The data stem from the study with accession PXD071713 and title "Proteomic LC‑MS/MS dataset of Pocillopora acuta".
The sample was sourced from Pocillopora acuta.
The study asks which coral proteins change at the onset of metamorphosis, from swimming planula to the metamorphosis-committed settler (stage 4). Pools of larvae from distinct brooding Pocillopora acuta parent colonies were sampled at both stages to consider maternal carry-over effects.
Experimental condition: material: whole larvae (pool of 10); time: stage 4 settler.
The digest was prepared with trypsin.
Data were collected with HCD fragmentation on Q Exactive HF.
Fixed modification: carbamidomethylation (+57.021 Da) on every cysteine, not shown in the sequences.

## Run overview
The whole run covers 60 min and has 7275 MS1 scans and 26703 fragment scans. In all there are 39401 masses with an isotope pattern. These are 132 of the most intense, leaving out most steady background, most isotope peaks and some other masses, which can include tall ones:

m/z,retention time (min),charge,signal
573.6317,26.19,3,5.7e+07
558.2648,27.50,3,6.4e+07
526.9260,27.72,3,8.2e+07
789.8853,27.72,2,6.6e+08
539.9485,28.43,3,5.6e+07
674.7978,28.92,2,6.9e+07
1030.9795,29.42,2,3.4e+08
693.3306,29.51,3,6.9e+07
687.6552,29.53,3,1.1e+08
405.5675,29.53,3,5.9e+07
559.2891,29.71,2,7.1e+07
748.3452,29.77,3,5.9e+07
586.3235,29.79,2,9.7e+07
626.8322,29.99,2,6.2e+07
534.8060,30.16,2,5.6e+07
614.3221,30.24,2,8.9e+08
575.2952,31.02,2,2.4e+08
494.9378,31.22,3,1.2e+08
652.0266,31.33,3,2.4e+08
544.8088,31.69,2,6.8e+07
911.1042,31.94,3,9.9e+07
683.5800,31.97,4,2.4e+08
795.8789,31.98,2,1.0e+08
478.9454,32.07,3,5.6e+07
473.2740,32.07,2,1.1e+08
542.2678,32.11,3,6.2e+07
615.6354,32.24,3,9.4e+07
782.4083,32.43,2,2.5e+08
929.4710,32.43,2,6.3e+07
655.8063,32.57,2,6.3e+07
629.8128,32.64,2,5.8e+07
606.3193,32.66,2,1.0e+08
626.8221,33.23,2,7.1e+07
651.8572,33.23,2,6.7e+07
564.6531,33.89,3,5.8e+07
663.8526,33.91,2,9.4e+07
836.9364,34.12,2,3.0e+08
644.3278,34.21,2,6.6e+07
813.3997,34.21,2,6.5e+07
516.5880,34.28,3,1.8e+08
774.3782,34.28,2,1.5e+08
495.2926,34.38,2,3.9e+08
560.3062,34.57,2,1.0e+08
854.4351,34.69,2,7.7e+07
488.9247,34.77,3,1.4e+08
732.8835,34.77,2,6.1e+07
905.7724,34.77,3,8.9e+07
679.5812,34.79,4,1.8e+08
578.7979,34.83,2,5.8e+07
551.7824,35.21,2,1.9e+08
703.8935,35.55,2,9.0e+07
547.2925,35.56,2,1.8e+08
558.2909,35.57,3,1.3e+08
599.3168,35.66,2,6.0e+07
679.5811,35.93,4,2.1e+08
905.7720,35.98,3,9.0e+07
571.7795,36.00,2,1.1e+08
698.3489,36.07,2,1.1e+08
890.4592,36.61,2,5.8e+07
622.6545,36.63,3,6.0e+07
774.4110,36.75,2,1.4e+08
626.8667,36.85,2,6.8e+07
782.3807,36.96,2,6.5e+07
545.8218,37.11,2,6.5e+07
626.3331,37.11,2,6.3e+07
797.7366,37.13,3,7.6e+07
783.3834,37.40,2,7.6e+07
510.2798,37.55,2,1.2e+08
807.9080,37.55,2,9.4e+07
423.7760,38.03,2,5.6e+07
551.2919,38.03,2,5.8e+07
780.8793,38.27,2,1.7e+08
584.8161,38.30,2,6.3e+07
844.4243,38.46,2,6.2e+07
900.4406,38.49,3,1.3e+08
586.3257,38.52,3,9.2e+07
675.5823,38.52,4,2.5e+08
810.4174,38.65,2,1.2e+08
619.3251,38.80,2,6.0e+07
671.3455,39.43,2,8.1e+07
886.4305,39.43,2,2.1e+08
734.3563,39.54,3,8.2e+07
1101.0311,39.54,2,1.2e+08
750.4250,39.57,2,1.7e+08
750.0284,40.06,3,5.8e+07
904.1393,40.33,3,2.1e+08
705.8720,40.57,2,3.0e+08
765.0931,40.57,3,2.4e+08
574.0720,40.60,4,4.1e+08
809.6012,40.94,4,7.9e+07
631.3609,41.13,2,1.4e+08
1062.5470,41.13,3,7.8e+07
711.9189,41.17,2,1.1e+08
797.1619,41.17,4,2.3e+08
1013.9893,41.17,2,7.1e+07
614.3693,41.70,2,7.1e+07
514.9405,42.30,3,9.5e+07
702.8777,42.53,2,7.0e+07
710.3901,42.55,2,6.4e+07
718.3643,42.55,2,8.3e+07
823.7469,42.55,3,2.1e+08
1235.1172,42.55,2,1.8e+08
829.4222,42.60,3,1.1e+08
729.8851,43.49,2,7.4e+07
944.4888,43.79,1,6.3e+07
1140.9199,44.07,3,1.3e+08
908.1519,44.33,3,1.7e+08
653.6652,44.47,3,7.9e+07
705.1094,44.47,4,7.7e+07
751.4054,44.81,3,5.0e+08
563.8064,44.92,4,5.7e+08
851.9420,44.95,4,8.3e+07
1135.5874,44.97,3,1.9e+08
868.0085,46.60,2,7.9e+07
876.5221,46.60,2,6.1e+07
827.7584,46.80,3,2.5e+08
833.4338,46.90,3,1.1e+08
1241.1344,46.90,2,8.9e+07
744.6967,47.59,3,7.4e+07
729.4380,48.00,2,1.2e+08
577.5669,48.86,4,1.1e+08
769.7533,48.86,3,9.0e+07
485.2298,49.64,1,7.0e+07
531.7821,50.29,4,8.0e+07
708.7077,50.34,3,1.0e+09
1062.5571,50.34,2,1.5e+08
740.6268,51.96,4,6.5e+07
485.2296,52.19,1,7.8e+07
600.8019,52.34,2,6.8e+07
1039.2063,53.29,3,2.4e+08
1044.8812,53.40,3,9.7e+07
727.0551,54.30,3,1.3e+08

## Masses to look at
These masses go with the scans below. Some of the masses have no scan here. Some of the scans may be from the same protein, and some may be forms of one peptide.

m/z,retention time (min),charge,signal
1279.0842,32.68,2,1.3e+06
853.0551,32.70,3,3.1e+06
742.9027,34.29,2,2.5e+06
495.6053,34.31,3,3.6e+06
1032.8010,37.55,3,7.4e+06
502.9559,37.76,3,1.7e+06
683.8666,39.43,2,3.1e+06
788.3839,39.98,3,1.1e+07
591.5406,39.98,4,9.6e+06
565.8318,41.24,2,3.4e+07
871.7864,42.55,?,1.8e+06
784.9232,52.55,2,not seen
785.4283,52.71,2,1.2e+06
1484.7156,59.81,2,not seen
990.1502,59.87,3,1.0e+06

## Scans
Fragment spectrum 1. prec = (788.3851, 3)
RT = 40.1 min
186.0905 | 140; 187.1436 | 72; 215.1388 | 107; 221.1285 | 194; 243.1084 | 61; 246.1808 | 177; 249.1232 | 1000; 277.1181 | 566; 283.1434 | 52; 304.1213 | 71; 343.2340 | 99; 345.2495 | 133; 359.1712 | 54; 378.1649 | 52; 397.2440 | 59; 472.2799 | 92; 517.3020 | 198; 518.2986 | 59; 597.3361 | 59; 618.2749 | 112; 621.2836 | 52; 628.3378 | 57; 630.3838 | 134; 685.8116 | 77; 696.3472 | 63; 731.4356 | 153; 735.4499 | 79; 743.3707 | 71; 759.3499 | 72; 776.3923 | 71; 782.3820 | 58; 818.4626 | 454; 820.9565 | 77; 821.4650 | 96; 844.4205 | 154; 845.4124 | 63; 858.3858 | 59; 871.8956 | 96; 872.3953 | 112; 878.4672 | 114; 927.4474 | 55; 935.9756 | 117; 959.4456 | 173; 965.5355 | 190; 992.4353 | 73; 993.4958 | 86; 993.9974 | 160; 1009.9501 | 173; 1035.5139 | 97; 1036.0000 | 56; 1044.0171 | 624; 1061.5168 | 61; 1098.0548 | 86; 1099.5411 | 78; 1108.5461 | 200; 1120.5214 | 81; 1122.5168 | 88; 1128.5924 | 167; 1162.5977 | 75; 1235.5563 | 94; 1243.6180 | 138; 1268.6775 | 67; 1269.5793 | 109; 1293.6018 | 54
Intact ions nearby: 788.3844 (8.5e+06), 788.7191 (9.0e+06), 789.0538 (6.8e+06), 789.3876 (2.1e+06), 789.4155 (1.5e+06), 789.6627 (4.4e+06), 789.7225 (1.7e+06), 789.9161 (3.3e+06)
Assignments: 246.1808 y2, 345.2495 y3, 517.3020 y5, 630.3838 y6, 731.4356 y7, 818.4626 y8, 965.5355 y9, 1128.5924 y10, 1243.6180 y11, 820.9565 y14^2, 878.4672 y15^2, 935.9756 y16^2, 993.4958 y17^2, 1044.0171 y18^2, 696.3472 y18^3, 1108.5461 y19^2, 277.1181 b2, 378.1649 b3, 992.4353 b8, 1120.5214 b9, 1235.5563 b10, 618.2749 b10^2, 1009.9501 b17^2, 1035.5139 y18-17^2, 1099.5411 y19-18^2, 858.3858 b14-18^2, 249.1232 a2, 782.3820 prec-18^3, 187.1436 internal TI-28, 215.1388 internal TI, 821.4650 y14^2 13C, 993.9974 y17^2 13C
Peptide call: FETDDDRLKDYFSTIGDVVK
Match confidence: very high

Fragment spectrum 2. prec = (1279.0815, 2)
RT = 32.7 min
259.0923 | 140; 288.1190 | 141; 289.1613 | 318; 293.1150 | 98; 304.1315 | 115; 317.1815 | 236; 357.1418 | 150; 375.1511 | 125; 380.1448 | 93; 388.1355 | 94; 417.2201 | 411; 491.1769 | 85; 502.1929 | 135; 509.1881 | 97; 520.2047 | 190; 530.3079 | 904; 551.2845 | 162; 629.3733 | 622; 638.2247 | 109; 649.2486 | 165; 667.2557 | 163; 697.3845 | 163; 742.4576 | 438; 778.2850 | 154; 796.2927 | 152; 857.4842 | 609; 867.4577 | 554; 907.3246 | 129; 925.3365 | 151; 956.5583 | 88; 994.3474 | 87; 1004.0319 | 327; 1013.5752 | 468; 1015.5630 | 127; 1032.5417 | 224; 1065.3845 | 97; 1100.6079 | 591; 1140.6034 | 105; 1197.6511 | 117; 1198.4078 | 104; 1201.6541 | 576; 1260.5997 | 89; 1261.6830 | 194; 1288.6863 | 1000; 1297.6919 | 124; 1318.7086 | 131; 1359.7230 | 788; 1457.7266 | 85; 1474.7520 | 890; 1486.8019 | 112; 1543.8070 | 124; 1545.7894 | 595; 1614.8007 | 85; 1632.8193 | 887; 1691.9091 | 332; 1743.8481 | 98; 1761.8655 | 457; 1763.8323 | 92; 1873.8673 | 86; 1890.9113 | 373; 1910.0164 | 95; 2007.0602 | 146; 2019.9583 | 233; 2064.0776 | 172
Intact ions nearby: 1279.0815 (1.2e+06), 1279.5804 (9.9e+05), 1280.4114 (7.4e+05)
Assignments: 289.1613 y2, 417.2201 y3, 530.3079 y4, 629.3733 y5, 742.4576 y6, 857.4842 y7, 956.5583 y8, 1013.5752 y9, 1100.6079 y10, 1201.6541 y11, 1288.6863 y12, 1359.7230 y13, 1474.7520 y14, 1545.7894 y15, 1632.8193 y16, 1761.8655 y17, 1890.9113 y18, 2019.9583 y19, 288.1190 b3, 375.1511 b4, 667.2557 b6, 796.2927 b7, 925.3365 b8, 1457.7266 y14-17, 1614.8007 y16-18, 1743.8481 y17-18, 1873.8673 y18-17, 357.1418 b4-18, 520.2047 b5-18, 649.2486 b6-18, 778.2850 b7-18, 907.3246 b8-18, 259.0923 internal EE, 293.1150 internal YE, 380.1448 internal ESY, 388.1355 internal EEE, 509.1881 internal ESYE
Peptide call: SAESYEEESADASTSGVDIVLQNR
Match confidence: very high

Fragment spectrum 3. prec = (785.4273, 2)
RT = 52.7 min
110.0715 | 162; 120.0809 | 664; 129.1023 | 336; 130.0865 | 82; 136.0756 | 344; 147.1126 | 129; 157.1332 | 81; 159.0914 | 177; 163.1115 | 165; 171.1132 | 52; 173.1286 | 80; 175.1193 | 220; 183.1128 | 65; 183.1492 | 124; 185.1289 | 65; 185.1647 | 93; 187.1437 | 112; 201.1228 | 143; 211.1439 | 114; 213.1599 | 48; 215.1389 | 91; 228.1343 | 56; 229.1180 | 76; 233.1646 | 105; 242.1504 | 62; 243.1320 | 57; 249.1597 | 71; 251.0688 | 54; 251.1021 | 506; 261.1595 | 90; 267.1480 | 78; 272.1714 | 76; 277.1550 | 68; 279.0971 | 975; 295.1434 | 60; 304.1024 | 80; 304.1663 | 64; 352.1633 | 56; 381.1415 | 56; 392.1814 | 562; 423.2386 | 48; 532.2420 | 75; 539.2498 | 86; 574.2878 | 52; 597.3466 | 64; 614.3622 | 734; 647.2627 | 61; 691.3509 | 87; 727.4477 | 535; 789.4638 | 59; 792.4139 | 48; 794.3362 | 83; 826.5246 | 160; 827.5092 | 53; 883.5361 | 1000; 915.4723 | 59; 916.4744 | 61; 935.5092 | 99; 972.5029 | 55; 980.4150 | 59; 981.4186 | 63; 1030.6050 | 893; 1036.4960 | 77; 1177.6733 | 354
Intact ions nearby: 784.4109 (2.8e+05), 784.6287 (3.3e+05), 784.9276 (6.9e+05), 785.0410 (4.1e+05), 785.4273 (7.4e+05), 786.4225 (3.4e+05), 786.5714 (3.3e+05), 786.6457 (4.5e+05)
Assignments: 175.1193 y1, 614.3622 y6, 727.4477 y7, 883.5361 y9, 1030.6050 y10, 1177.6733 y11, 279.0971 b2, 392.1814 b3, 539.2498 b4, 251.1021 a2, 157.1332 internal IA-28, 173.1286 internal SI-28, 183.1128 internal SI-18, 183.1492 internal LP-28, 185.1289 internal IA, 185.1647 internal VL-28, 201.1228 internal SI, 211.1439 internal LP, 213.1599 internal VL, 233.1646 internal LF-28, 249.1597 internal YL-28, 261.1595 internal LF, 267.1480 internal FF-28, 277.1550 internal YL, 295.1434 internal FF, 304.1663 internal FGV, 352.1633 internal FFG, 120.0809 imm(F), 136.0756 imm(Y)
Peptide call: DYLFFGVLPASIAR selected as M+1
Match confidence: very high

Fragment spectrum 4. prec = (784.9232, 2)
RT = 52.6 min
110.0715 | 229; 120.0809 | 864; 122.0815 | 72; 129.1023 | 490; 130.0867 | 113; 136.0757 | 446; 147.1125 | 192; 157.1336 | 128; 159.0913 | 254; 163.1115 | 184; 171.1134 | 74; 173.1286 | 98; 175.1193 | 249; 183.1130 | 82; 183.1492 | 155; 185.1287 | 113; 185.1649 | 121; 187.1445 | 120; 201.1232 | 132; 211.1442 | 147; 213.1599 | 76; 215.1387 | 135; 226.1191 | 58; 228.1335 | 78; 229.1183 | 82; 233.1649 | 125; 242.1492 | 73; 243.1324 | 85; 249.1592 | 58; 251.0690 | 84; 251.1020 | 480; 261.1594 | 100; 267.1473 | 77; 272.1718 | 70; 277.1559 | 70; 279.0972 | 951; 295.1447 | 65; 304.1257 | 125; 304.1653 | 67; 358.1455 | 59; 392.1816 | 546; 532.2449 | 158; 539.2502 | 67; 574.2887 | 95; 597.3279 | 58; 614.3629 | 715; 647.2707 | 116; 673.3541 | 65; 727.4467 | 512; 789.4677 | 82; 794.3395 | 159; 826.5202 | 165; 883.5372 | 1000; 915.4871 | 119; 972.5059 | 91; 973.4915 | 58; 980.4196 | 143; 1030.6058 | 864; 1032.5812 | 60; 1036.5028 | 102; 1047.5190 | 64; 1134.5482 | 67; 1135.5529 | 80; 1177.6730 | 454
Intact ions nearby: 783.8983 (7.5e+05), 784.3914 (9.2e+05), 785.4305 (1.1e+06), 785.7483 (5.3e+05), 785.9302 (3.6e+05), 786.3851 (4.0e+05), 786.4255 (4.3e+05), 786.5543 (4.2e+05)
Assignments: 175.1193 y1, 614.3629 y6, 727.4467 y7, 826.5202 y8, 883.5372 y9, 1030.6058 y10, 1177.6730 y11, 279.0972 b2, 392.1816 b3, 539.2502 b4, 251.1020 a2, 157.1336 internal IA-28, 173.1286 internal SI-28, 183.1130 internal SI-18, 183.1492 internal LP-28, 185.1287 internal IA, 185.1649 internal VL-28, 201.1232 internal SI, 211.1442 internal LP, 213.1599 internal VL, 233.1649 internal LF-28, 249.1592 internal YL-28, 261.1594 internal LF, 267.1473 internal FF-28, 277.1559 internal YL, 295.1447 internal FF, 304.1653 internal FGV, 120.0809 imm(F), 136.0757 imm(Y)
Peptide call: DYLFFGVLPASIAR
Match confidence: high

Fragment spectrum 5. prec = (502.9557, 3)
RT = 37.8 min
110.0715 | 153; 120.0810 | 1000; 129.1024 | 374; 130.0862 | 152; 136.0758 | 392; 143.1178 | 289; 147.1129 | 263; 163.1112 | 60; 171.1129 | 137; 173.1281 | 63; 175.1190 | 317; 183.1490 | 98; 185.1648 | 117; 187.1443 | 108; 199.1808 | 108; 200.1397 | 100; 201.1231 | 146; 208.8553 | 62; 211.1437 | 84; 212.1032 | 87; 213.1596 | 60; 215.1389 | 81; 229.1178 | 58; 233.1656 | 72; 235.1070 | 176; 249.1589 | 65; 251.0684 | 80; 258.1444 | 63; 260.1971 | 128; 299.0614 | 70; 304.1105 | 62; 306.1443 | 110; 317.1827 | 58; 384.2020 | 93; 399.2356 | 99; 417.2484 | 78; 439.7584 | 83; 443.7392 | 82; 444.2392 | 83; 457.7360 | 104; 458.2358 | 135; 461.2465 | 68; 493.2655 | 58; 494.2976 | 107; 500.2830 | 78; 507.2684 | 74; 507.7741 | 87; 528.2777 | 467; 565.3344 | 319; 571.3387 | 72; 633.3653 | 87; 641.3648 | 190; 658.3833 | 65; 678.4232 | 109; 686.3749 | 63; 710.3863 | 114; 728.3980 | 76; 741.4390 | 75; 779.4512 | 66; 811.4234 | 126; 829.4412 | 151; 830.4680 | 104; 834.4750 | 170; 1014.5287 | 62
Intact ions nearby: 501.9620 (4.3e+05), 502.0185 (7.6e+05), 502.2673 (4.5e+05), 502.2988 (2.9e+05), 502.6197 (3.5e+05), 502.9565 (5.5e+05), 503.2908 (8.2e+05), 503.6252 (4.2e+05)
Assignments: 147.1129 y1, 260.1971 y2, 494.2976 y4, 565.3344 y5, 678.4232 y6, 399.2356 b3, 528.2777 b4, 641.3648 b5, 728.3980 b6, 829.4412 b7, 129.1024 y1-18, 130.0862 y1-17, 710.3863 b6-18, 811.4234 b7-18, 500.2830 a4, 306.1443 internal AAY, 136.0758 imm(Y)
Peptide call: RIEELSTIAAYLK
Match confidence: moderate

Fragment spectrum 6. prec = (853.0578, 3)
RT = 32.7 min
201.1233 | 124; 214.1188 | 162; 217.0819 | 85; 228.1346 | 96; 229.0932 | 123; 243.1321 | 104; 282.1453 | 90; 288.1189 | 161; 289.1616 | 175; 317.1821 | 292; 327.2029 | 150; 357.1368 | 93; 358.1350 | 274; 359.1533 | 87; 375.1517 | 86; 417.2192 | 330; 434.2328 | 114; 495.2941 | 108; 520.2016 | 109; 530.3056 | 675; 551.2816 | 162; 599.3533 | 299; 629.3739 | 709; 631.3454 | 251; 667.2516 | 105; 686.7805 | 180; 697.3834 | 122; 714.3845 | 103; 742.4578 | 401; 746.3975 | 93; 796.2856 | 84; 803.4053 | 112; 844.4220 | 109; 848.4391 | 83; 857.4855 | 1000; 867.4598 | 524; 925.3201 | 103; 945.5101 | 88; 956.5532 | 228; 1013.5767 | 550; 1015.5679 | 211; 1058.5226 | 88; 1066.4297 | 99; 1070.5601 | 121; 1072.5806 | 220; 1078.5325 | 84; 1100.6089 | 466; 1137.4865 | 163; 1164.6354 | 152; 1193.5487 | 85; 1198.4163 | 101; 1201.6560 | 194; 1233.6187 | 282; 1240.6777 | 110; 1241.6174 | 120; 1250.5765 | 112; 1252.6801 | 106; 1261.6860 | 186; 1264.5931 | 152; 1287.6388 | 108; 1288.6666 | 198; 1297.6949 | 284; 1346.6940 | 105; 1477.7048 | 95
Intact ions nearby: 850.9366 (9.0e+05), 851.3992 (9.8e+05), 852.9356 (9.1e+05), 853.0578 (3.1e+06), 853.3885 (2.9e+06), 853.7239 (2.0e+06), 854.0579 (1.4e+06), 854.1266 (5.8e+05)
Same neutral mass as scan 2, at another charge and at about the same time. Recurring here: that scan's y4, y5, y6, y7, y8, y9, y10 and y11.
Assignments: 289.1616 y2, 417.2192 y3, 530.3056 y4, 629.3739 y5, 742.4578 y6, 857.4855 y7, 956.5532 y8, 1013.5767 y9, 1100.6089 y10, 1201.6560 y11, 288.1189 b3, 375.1517 b4, 667.2516 b6, 357.1368 b4-18, 520.2016 b5-18, 217.0819 internal ES
Peptide call: SAESYEEESADASTSGVDIVLQNR
Match confidence: very high

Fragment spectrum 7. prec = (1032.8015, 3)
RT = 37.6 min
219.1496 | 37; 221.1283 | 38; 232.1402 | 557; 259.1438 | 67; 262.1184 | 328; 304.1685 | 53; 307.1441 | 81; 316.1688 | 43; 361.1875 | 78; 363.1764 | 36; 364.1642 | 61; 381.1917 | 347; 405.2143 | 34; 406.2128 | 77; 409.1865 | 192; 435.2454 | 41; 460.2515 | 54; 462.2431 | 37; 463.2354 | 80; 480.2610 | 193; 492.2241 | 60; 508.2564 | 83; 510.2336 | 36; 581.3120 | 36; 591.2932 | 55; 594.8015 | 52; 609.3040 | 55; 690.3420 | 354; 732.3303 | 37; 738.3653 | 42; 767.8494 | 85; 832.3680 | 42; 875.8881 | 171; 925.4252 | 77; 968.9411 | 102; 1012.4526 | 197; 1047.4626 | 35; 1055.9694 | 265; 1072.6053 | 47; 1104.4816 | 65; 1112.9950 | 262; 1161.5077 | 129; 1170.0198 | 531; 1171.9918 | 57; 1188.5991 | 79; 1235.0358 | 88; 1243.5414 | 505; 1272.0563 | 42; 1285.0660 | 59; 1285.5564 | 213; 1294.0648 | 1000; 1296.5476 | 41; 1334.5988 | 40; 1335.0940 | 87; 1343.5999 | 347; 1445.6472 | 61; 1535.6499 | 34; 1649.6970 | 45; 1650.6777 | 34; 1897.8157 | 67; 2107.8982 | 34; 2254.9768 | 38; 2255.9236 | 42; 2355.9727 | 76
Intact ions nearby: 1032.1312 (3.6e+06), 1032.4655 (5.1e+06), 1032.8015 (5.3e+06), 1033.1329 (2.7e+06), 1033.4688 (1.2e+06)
Assignments: 232.1402 y2, 460.2515 y4, 690.3420 y6, 1188.5991 y10, 594.8015 y10^2, 732.3303 y12^2, 767.8494 y13^2, 832.3680 y14^2, 875.8881 y15^2, 925.4252 y16^2, 968.9411 y17^2, 1012.4526 y18^2, 1055.9694 y19^2, 1112.9950 y20^2, 1170.0198 y21^2, 1243.5414 y22^2, 1294.0648 y23^2, 1343.5999 y24^2, 1445.6472 y26^2, 262.1184 b3, 409.1865 b4, 508.2564 b5, 609.3040 b6, 1047.4626 y19-17^2, 1104.4816 y20-17^2, 1161.5077 y21-17^2, 1235.0358 y22-17^2, 1285.0660 y23-18^2, 1285.5564 y23-17^2, 1334.5988 y24-18^2, 1335.0940 y24-17^2, 591.2932 b6-18, 738.3653 b7-18, 381.1917 a4, 480.2610 a5, 581.3120 a6, 405.2143 internal GFVT
Peptide call: GFGFVTFNNSSSVSEACDRLNDTELDGR selected as M+2
Match confidence: very high

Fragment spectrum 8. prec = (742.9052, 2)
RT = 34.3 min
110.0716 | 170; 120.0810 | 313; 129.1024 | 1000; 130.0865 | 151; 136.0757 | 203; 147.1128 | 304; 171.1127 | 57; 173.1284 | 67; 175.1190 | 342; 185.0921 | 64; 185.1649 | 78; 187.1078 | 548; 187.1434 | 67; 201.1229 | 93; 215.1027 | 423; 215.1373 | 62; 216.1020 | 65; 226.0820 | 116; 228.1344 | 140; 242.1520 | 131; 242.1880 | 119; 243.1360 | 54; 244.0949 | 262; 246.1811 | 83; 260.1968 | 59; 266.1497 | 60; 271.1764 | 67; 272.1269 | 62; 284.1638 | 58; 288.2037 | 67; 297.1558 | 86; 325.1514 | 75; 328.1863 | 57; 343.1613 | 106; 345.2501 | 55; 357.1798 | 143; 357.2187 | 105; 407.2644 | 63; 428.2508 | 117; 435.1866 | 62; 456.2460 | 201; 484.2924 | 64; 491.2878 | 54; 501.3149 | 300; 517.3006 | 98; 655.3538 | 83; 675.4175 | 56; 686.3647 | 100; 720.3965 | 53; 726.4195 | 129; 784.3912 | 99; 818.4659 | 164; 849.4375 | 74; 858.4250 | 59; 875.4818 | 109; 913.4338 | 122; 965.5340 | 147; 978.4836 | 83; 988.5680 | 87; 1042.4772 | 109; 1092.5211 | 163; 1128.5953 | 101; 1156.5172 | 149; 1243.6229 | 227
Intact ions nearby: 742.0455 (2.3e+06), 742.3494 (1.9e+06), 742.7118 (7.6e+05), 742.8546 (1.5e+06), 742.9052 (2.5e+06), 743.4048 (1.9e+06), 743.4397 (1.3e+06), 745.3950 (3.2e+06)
Against scan 1, this peptide measures about 878.34 Da lighter. Recurring here: that scan's y2, y3, y5, y8, y9, y10 and y11. Moved by the same mass: scan 1's b9 to 242.1880 (b2 here), b10 to 357.2187 (b3 here).
Assignments: 147.1128 y1, 246.1811 y2, 345.2501 y3, 517.3006 y5, 818.4659 y8, 965.5340 y9, 1128.5953 y10, 1243.6229 y11, 686.3647 y12^2, 242.1880 b2, 357.2187 b3, 129.1024 y1-18, 130.0865 y1-17, 272.1269 internal GDV, 120.0810 imm(F), 136.0757 imm(Y)
Peptide call: LKDYFSTIGDVVK
Match confidence: very high
Likely co-fragmented peptide: DVINEEETM[+15.9949]FLK (2+), giving 215.1027 b2, 260.1968 y2, 328.1863 b3, 407.2644 y3, 655.3538 y5, 784.3912 y6, 913.4338 y7, 1042.4772 y8, 1156.5172 y9

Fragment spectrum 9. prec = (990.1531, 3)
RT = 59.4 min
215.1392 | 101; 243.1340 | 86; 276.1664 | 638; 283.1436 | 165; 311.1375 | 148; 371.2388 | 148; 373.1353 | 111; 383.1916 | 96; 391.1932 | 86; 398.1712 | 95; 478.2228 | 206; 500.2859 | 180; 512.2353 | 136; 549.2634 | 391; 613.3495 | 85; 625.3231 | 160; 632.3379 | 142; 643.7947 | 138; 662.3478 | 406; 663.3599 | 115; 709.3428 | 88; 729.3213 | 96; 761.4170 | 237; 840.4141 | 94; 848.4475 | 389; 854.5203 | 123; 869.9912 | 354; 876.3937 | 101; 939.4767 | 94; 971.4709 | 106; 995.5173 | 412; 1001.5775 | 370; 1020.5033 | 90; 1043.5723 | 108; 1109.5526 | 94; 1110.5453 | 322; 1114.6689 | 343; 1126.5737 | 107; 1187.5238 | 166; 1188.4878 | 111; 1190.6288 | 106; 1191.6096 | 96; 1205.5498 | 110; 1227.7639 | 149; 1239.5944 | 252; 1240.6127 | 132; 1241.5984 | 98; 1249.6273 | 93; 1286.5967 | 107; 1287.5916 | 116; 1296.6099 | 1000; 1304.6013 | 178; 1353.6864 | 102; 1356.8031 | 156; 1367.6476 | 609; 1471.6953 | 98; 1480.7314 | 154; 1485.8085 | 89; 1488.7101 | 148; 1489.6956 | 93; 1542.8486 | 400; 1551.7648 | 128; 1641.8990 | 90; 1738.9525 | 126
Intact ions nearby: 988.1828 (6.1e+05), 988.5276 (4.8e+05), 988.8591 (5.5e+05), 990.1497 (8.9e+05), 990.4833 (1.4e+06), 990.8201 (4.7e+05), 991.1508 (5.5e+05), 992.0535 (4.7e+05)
Assignments: 276.1664 y2, 391.1932 y3, 478.2228 y4, 549.2634 y5, 662.3478 y6, 761.4170 y7, 848.4475 y8, 995.5173 y9, 1110.5453 y10, 1239.5944 y11, 1296.6099 y12, 1367.6476 y13, 1480.7314 y14, 1551.7648 y15, 311.1375 b2, 398.1712 b3, 729.3213 b6, 876.3937 b7, 1304.6013 b12, 1488.7101 b14, 1187.5238 b11-18, 1286.5967 b12-18, 1471.6953 b14-17, 283.1436 a2, 373.1353 internal AGED, 1287.5916 b12-18 13C
Peptide call: YFSPYAFNGGTVLAIAGEDFSVIASDTR
Match confidence: very high

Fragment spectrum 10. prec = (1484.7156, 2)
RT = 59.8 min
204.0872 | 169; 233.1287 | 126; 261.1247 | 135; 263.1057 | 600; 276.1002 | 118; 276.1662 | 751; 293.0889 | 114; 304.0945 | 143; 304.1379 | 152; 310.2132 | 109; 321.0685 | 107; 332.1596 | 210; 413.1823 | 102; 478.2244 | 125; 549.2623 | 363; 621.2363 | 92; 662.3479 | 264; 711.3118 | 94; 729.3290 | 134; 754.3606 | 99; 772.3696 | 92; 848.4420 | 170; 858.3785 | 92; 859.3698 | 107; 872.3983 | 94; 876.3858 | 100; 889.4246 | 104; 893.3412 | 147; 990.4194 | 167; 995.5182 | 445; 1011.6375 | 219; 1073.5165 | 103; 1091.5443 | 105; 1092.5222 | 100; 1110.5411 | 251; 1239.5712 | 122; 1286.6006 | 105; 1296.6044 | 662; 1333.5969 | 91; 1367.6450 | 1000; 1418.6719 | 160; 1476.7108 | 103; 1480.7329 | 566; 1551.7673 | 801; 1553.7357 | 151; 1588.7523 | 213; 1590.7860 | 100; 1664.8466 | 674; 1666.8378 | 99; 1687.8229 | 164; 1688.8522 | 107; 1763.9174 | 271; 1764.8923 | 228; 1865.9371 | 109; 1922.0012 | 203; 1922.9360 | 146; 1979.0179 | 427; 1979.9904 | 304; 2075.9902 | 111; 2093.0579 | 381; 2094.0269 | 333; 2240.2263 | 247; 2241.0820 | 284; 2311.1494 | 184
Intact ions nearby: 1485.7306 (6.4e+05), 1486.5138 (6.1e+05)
Same neutral mass as scan 9, in a different charge state and at about the same time. The peaks in common include that scan's y8, y9, y10, y11, y12, y13, y14 and y15.
Assignments: 276.1662 y2, 478.2244 y4, 549.2623 y5, 662.3479 y6, 848.4420 y8, 995.5182 y9, 1110.5411 y10, 1239.5712 y11, 1296.6044 y12, 1367.6450 y13, 1480.7329 y14, 1551.7673 y15, 1664.8466 y16, 1763.9174 y17, 1922.0012 y19, 1979.0179 y20, 2093.0579 y21, 2311.1494 y23, 729.3290 b6, 876.3858 b7, 990.4194 b8, 1092.5222 y10-18, 2075.9902 y21-17, 711.3118 b6-18, 858.3785 b7-18, 1286.6006 b12-18, 233.1287 internal PY-28, 261.1247 internal PY, 332.1596 internal FSP
Peptide call: YFSPYAFNGGTVLAIAGEDFSVIASDTR
Match confidence: very high

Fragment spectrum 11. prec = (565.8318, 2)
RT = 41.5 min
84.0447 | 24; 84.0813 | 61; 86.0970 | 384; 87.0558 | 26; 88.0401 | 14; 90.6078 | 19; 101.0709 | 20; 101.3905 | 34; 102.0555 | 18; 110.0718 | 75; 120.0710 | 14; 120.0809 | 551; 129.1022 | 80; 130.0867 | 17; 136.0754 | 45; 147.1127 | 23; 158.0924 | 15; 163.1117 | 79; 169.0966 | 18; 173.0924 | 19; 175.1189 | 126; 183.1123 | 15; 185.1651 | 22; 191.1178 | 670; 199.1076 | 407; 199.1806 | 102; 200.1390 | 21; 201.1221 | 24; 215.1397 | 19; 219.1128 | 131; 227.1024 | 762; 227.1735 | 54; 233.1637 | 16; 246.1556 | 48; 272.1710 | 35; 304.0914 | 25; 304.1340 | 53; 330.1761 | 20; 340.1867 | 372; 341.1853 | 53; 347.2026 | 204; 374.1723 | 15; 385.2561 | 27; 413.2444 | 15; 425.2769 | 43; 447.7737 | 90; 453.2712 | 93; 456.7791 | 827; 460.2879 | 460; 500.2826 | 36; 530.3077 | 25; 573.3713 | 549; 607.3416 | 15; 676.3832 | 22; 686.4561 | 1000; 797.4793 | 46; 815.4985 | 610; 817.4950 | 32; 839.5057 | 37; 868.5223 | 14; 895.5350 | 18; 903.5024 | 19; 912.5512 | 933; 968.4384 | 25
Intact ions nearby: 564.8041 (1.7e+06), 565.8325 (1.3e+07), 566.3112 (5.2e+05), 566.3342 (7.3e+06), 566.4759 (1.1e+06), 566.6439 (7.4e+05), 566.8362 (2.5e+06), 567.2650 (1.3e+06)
Assignments: 175.1189 y1, 246.1556 y2, 347.2026 y3, 460.2879 y4, 573.3713 y5, 686.4561 y6, 815.4985 y7, 912.5512 y8, 456.7791 y8^2, 530.3077 y9^2, 219.1128 b2, 158.0924 y1-17, 330.1761 y3-17, 447.7737 y8-18^2, 191.1178 a2, 173.0924 internal TA, 199.1076 internal PE-28, 199.1806 internal LL-28, 215.1397 internal LT, 227.1024 internal PE, 227.1735 internal LL, 340.1867 internal PEL, 374.1723 internal FPE, 453.2712 internal PELL, 84.0447 imm(E-18), 86.0970 imm(L/I), 102.0555 imm(E), 120.0809 imm(F)
Peptide call: AFPELLLTAR
Match confidence: very high

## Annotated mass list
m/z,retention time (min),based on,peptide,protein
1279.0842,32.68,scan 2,SAESYEEESADASTSGVDIVLQNR,Translationally-controlled tumor protein homolog (A0A3M6V4F1)
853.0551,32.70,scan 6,SAESYEEESADASTSGVDIVLQNR,Translationally-controlled tumor protein homolog (A0A3M6V4F1)
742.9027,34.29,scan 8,LKDYFSTIGDVVK,RRM domain-containing protein (A0A3M6UCA4)
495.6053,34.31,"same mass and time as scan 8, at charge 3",LKDYFSTIGDVVK,RRM domain-containing protein (A0A3M6UCA4)
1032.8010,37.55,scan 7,GFGFVTFNNSSSVSEACDRLNDTELDGR selected as M+2,RRM domain-containing protein (A0A3M6UCA4)
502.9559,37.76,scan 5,RIEELSTIAAYLK (uncertain),-
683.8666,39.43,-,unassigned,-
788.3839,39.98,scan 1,FETDDDRLKDYFSTIGDVVK,RRM domain-containing protein (A0A3M6UCA4)
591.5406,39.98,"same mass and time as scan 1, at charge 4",FETDDDRLKDYFSTIGDVVK,RRM domain-containing protein (A0A3M6UCA4)
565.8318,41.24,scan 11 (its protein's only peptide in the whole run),AFPELLLTAR,Uncharacterized protein (A0A3M6TIC3) (rests on one peptide)
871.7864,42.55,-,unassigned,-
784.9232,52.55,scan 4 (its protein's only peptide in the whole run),DYLFFGVLPASIAR,Fibrinogen C-terminal domain-containing protein (A0A3M6ULS2) (rests on one peptide)
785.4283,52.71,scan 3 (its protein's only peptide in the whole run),DYLFFGVLPASIAR selected as M+1,Fibrinogen C-terminal domain-containing protein (A0A3M6ULS2) (rests on one peptide)
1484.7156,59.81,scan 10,YFSPYAFNGGTVLAIAGEDFSVIASDTR,Proteasome subunit beta (A0A3M6TJ64)
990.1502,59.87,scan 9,YFSPYAFNGGTVLAIAGEDFSVIASDTR,Proteasome subunit beta (A0A3M6TJ64)

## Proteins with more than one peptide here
- Scans 1, 7 and 8: 3 peptides of RRM domain-containing protein (pdam_00004121, A0A3M6UCA4, Pocillopora damicornis). These scans cover residues 17-36 and 50-77 of its 171 residues.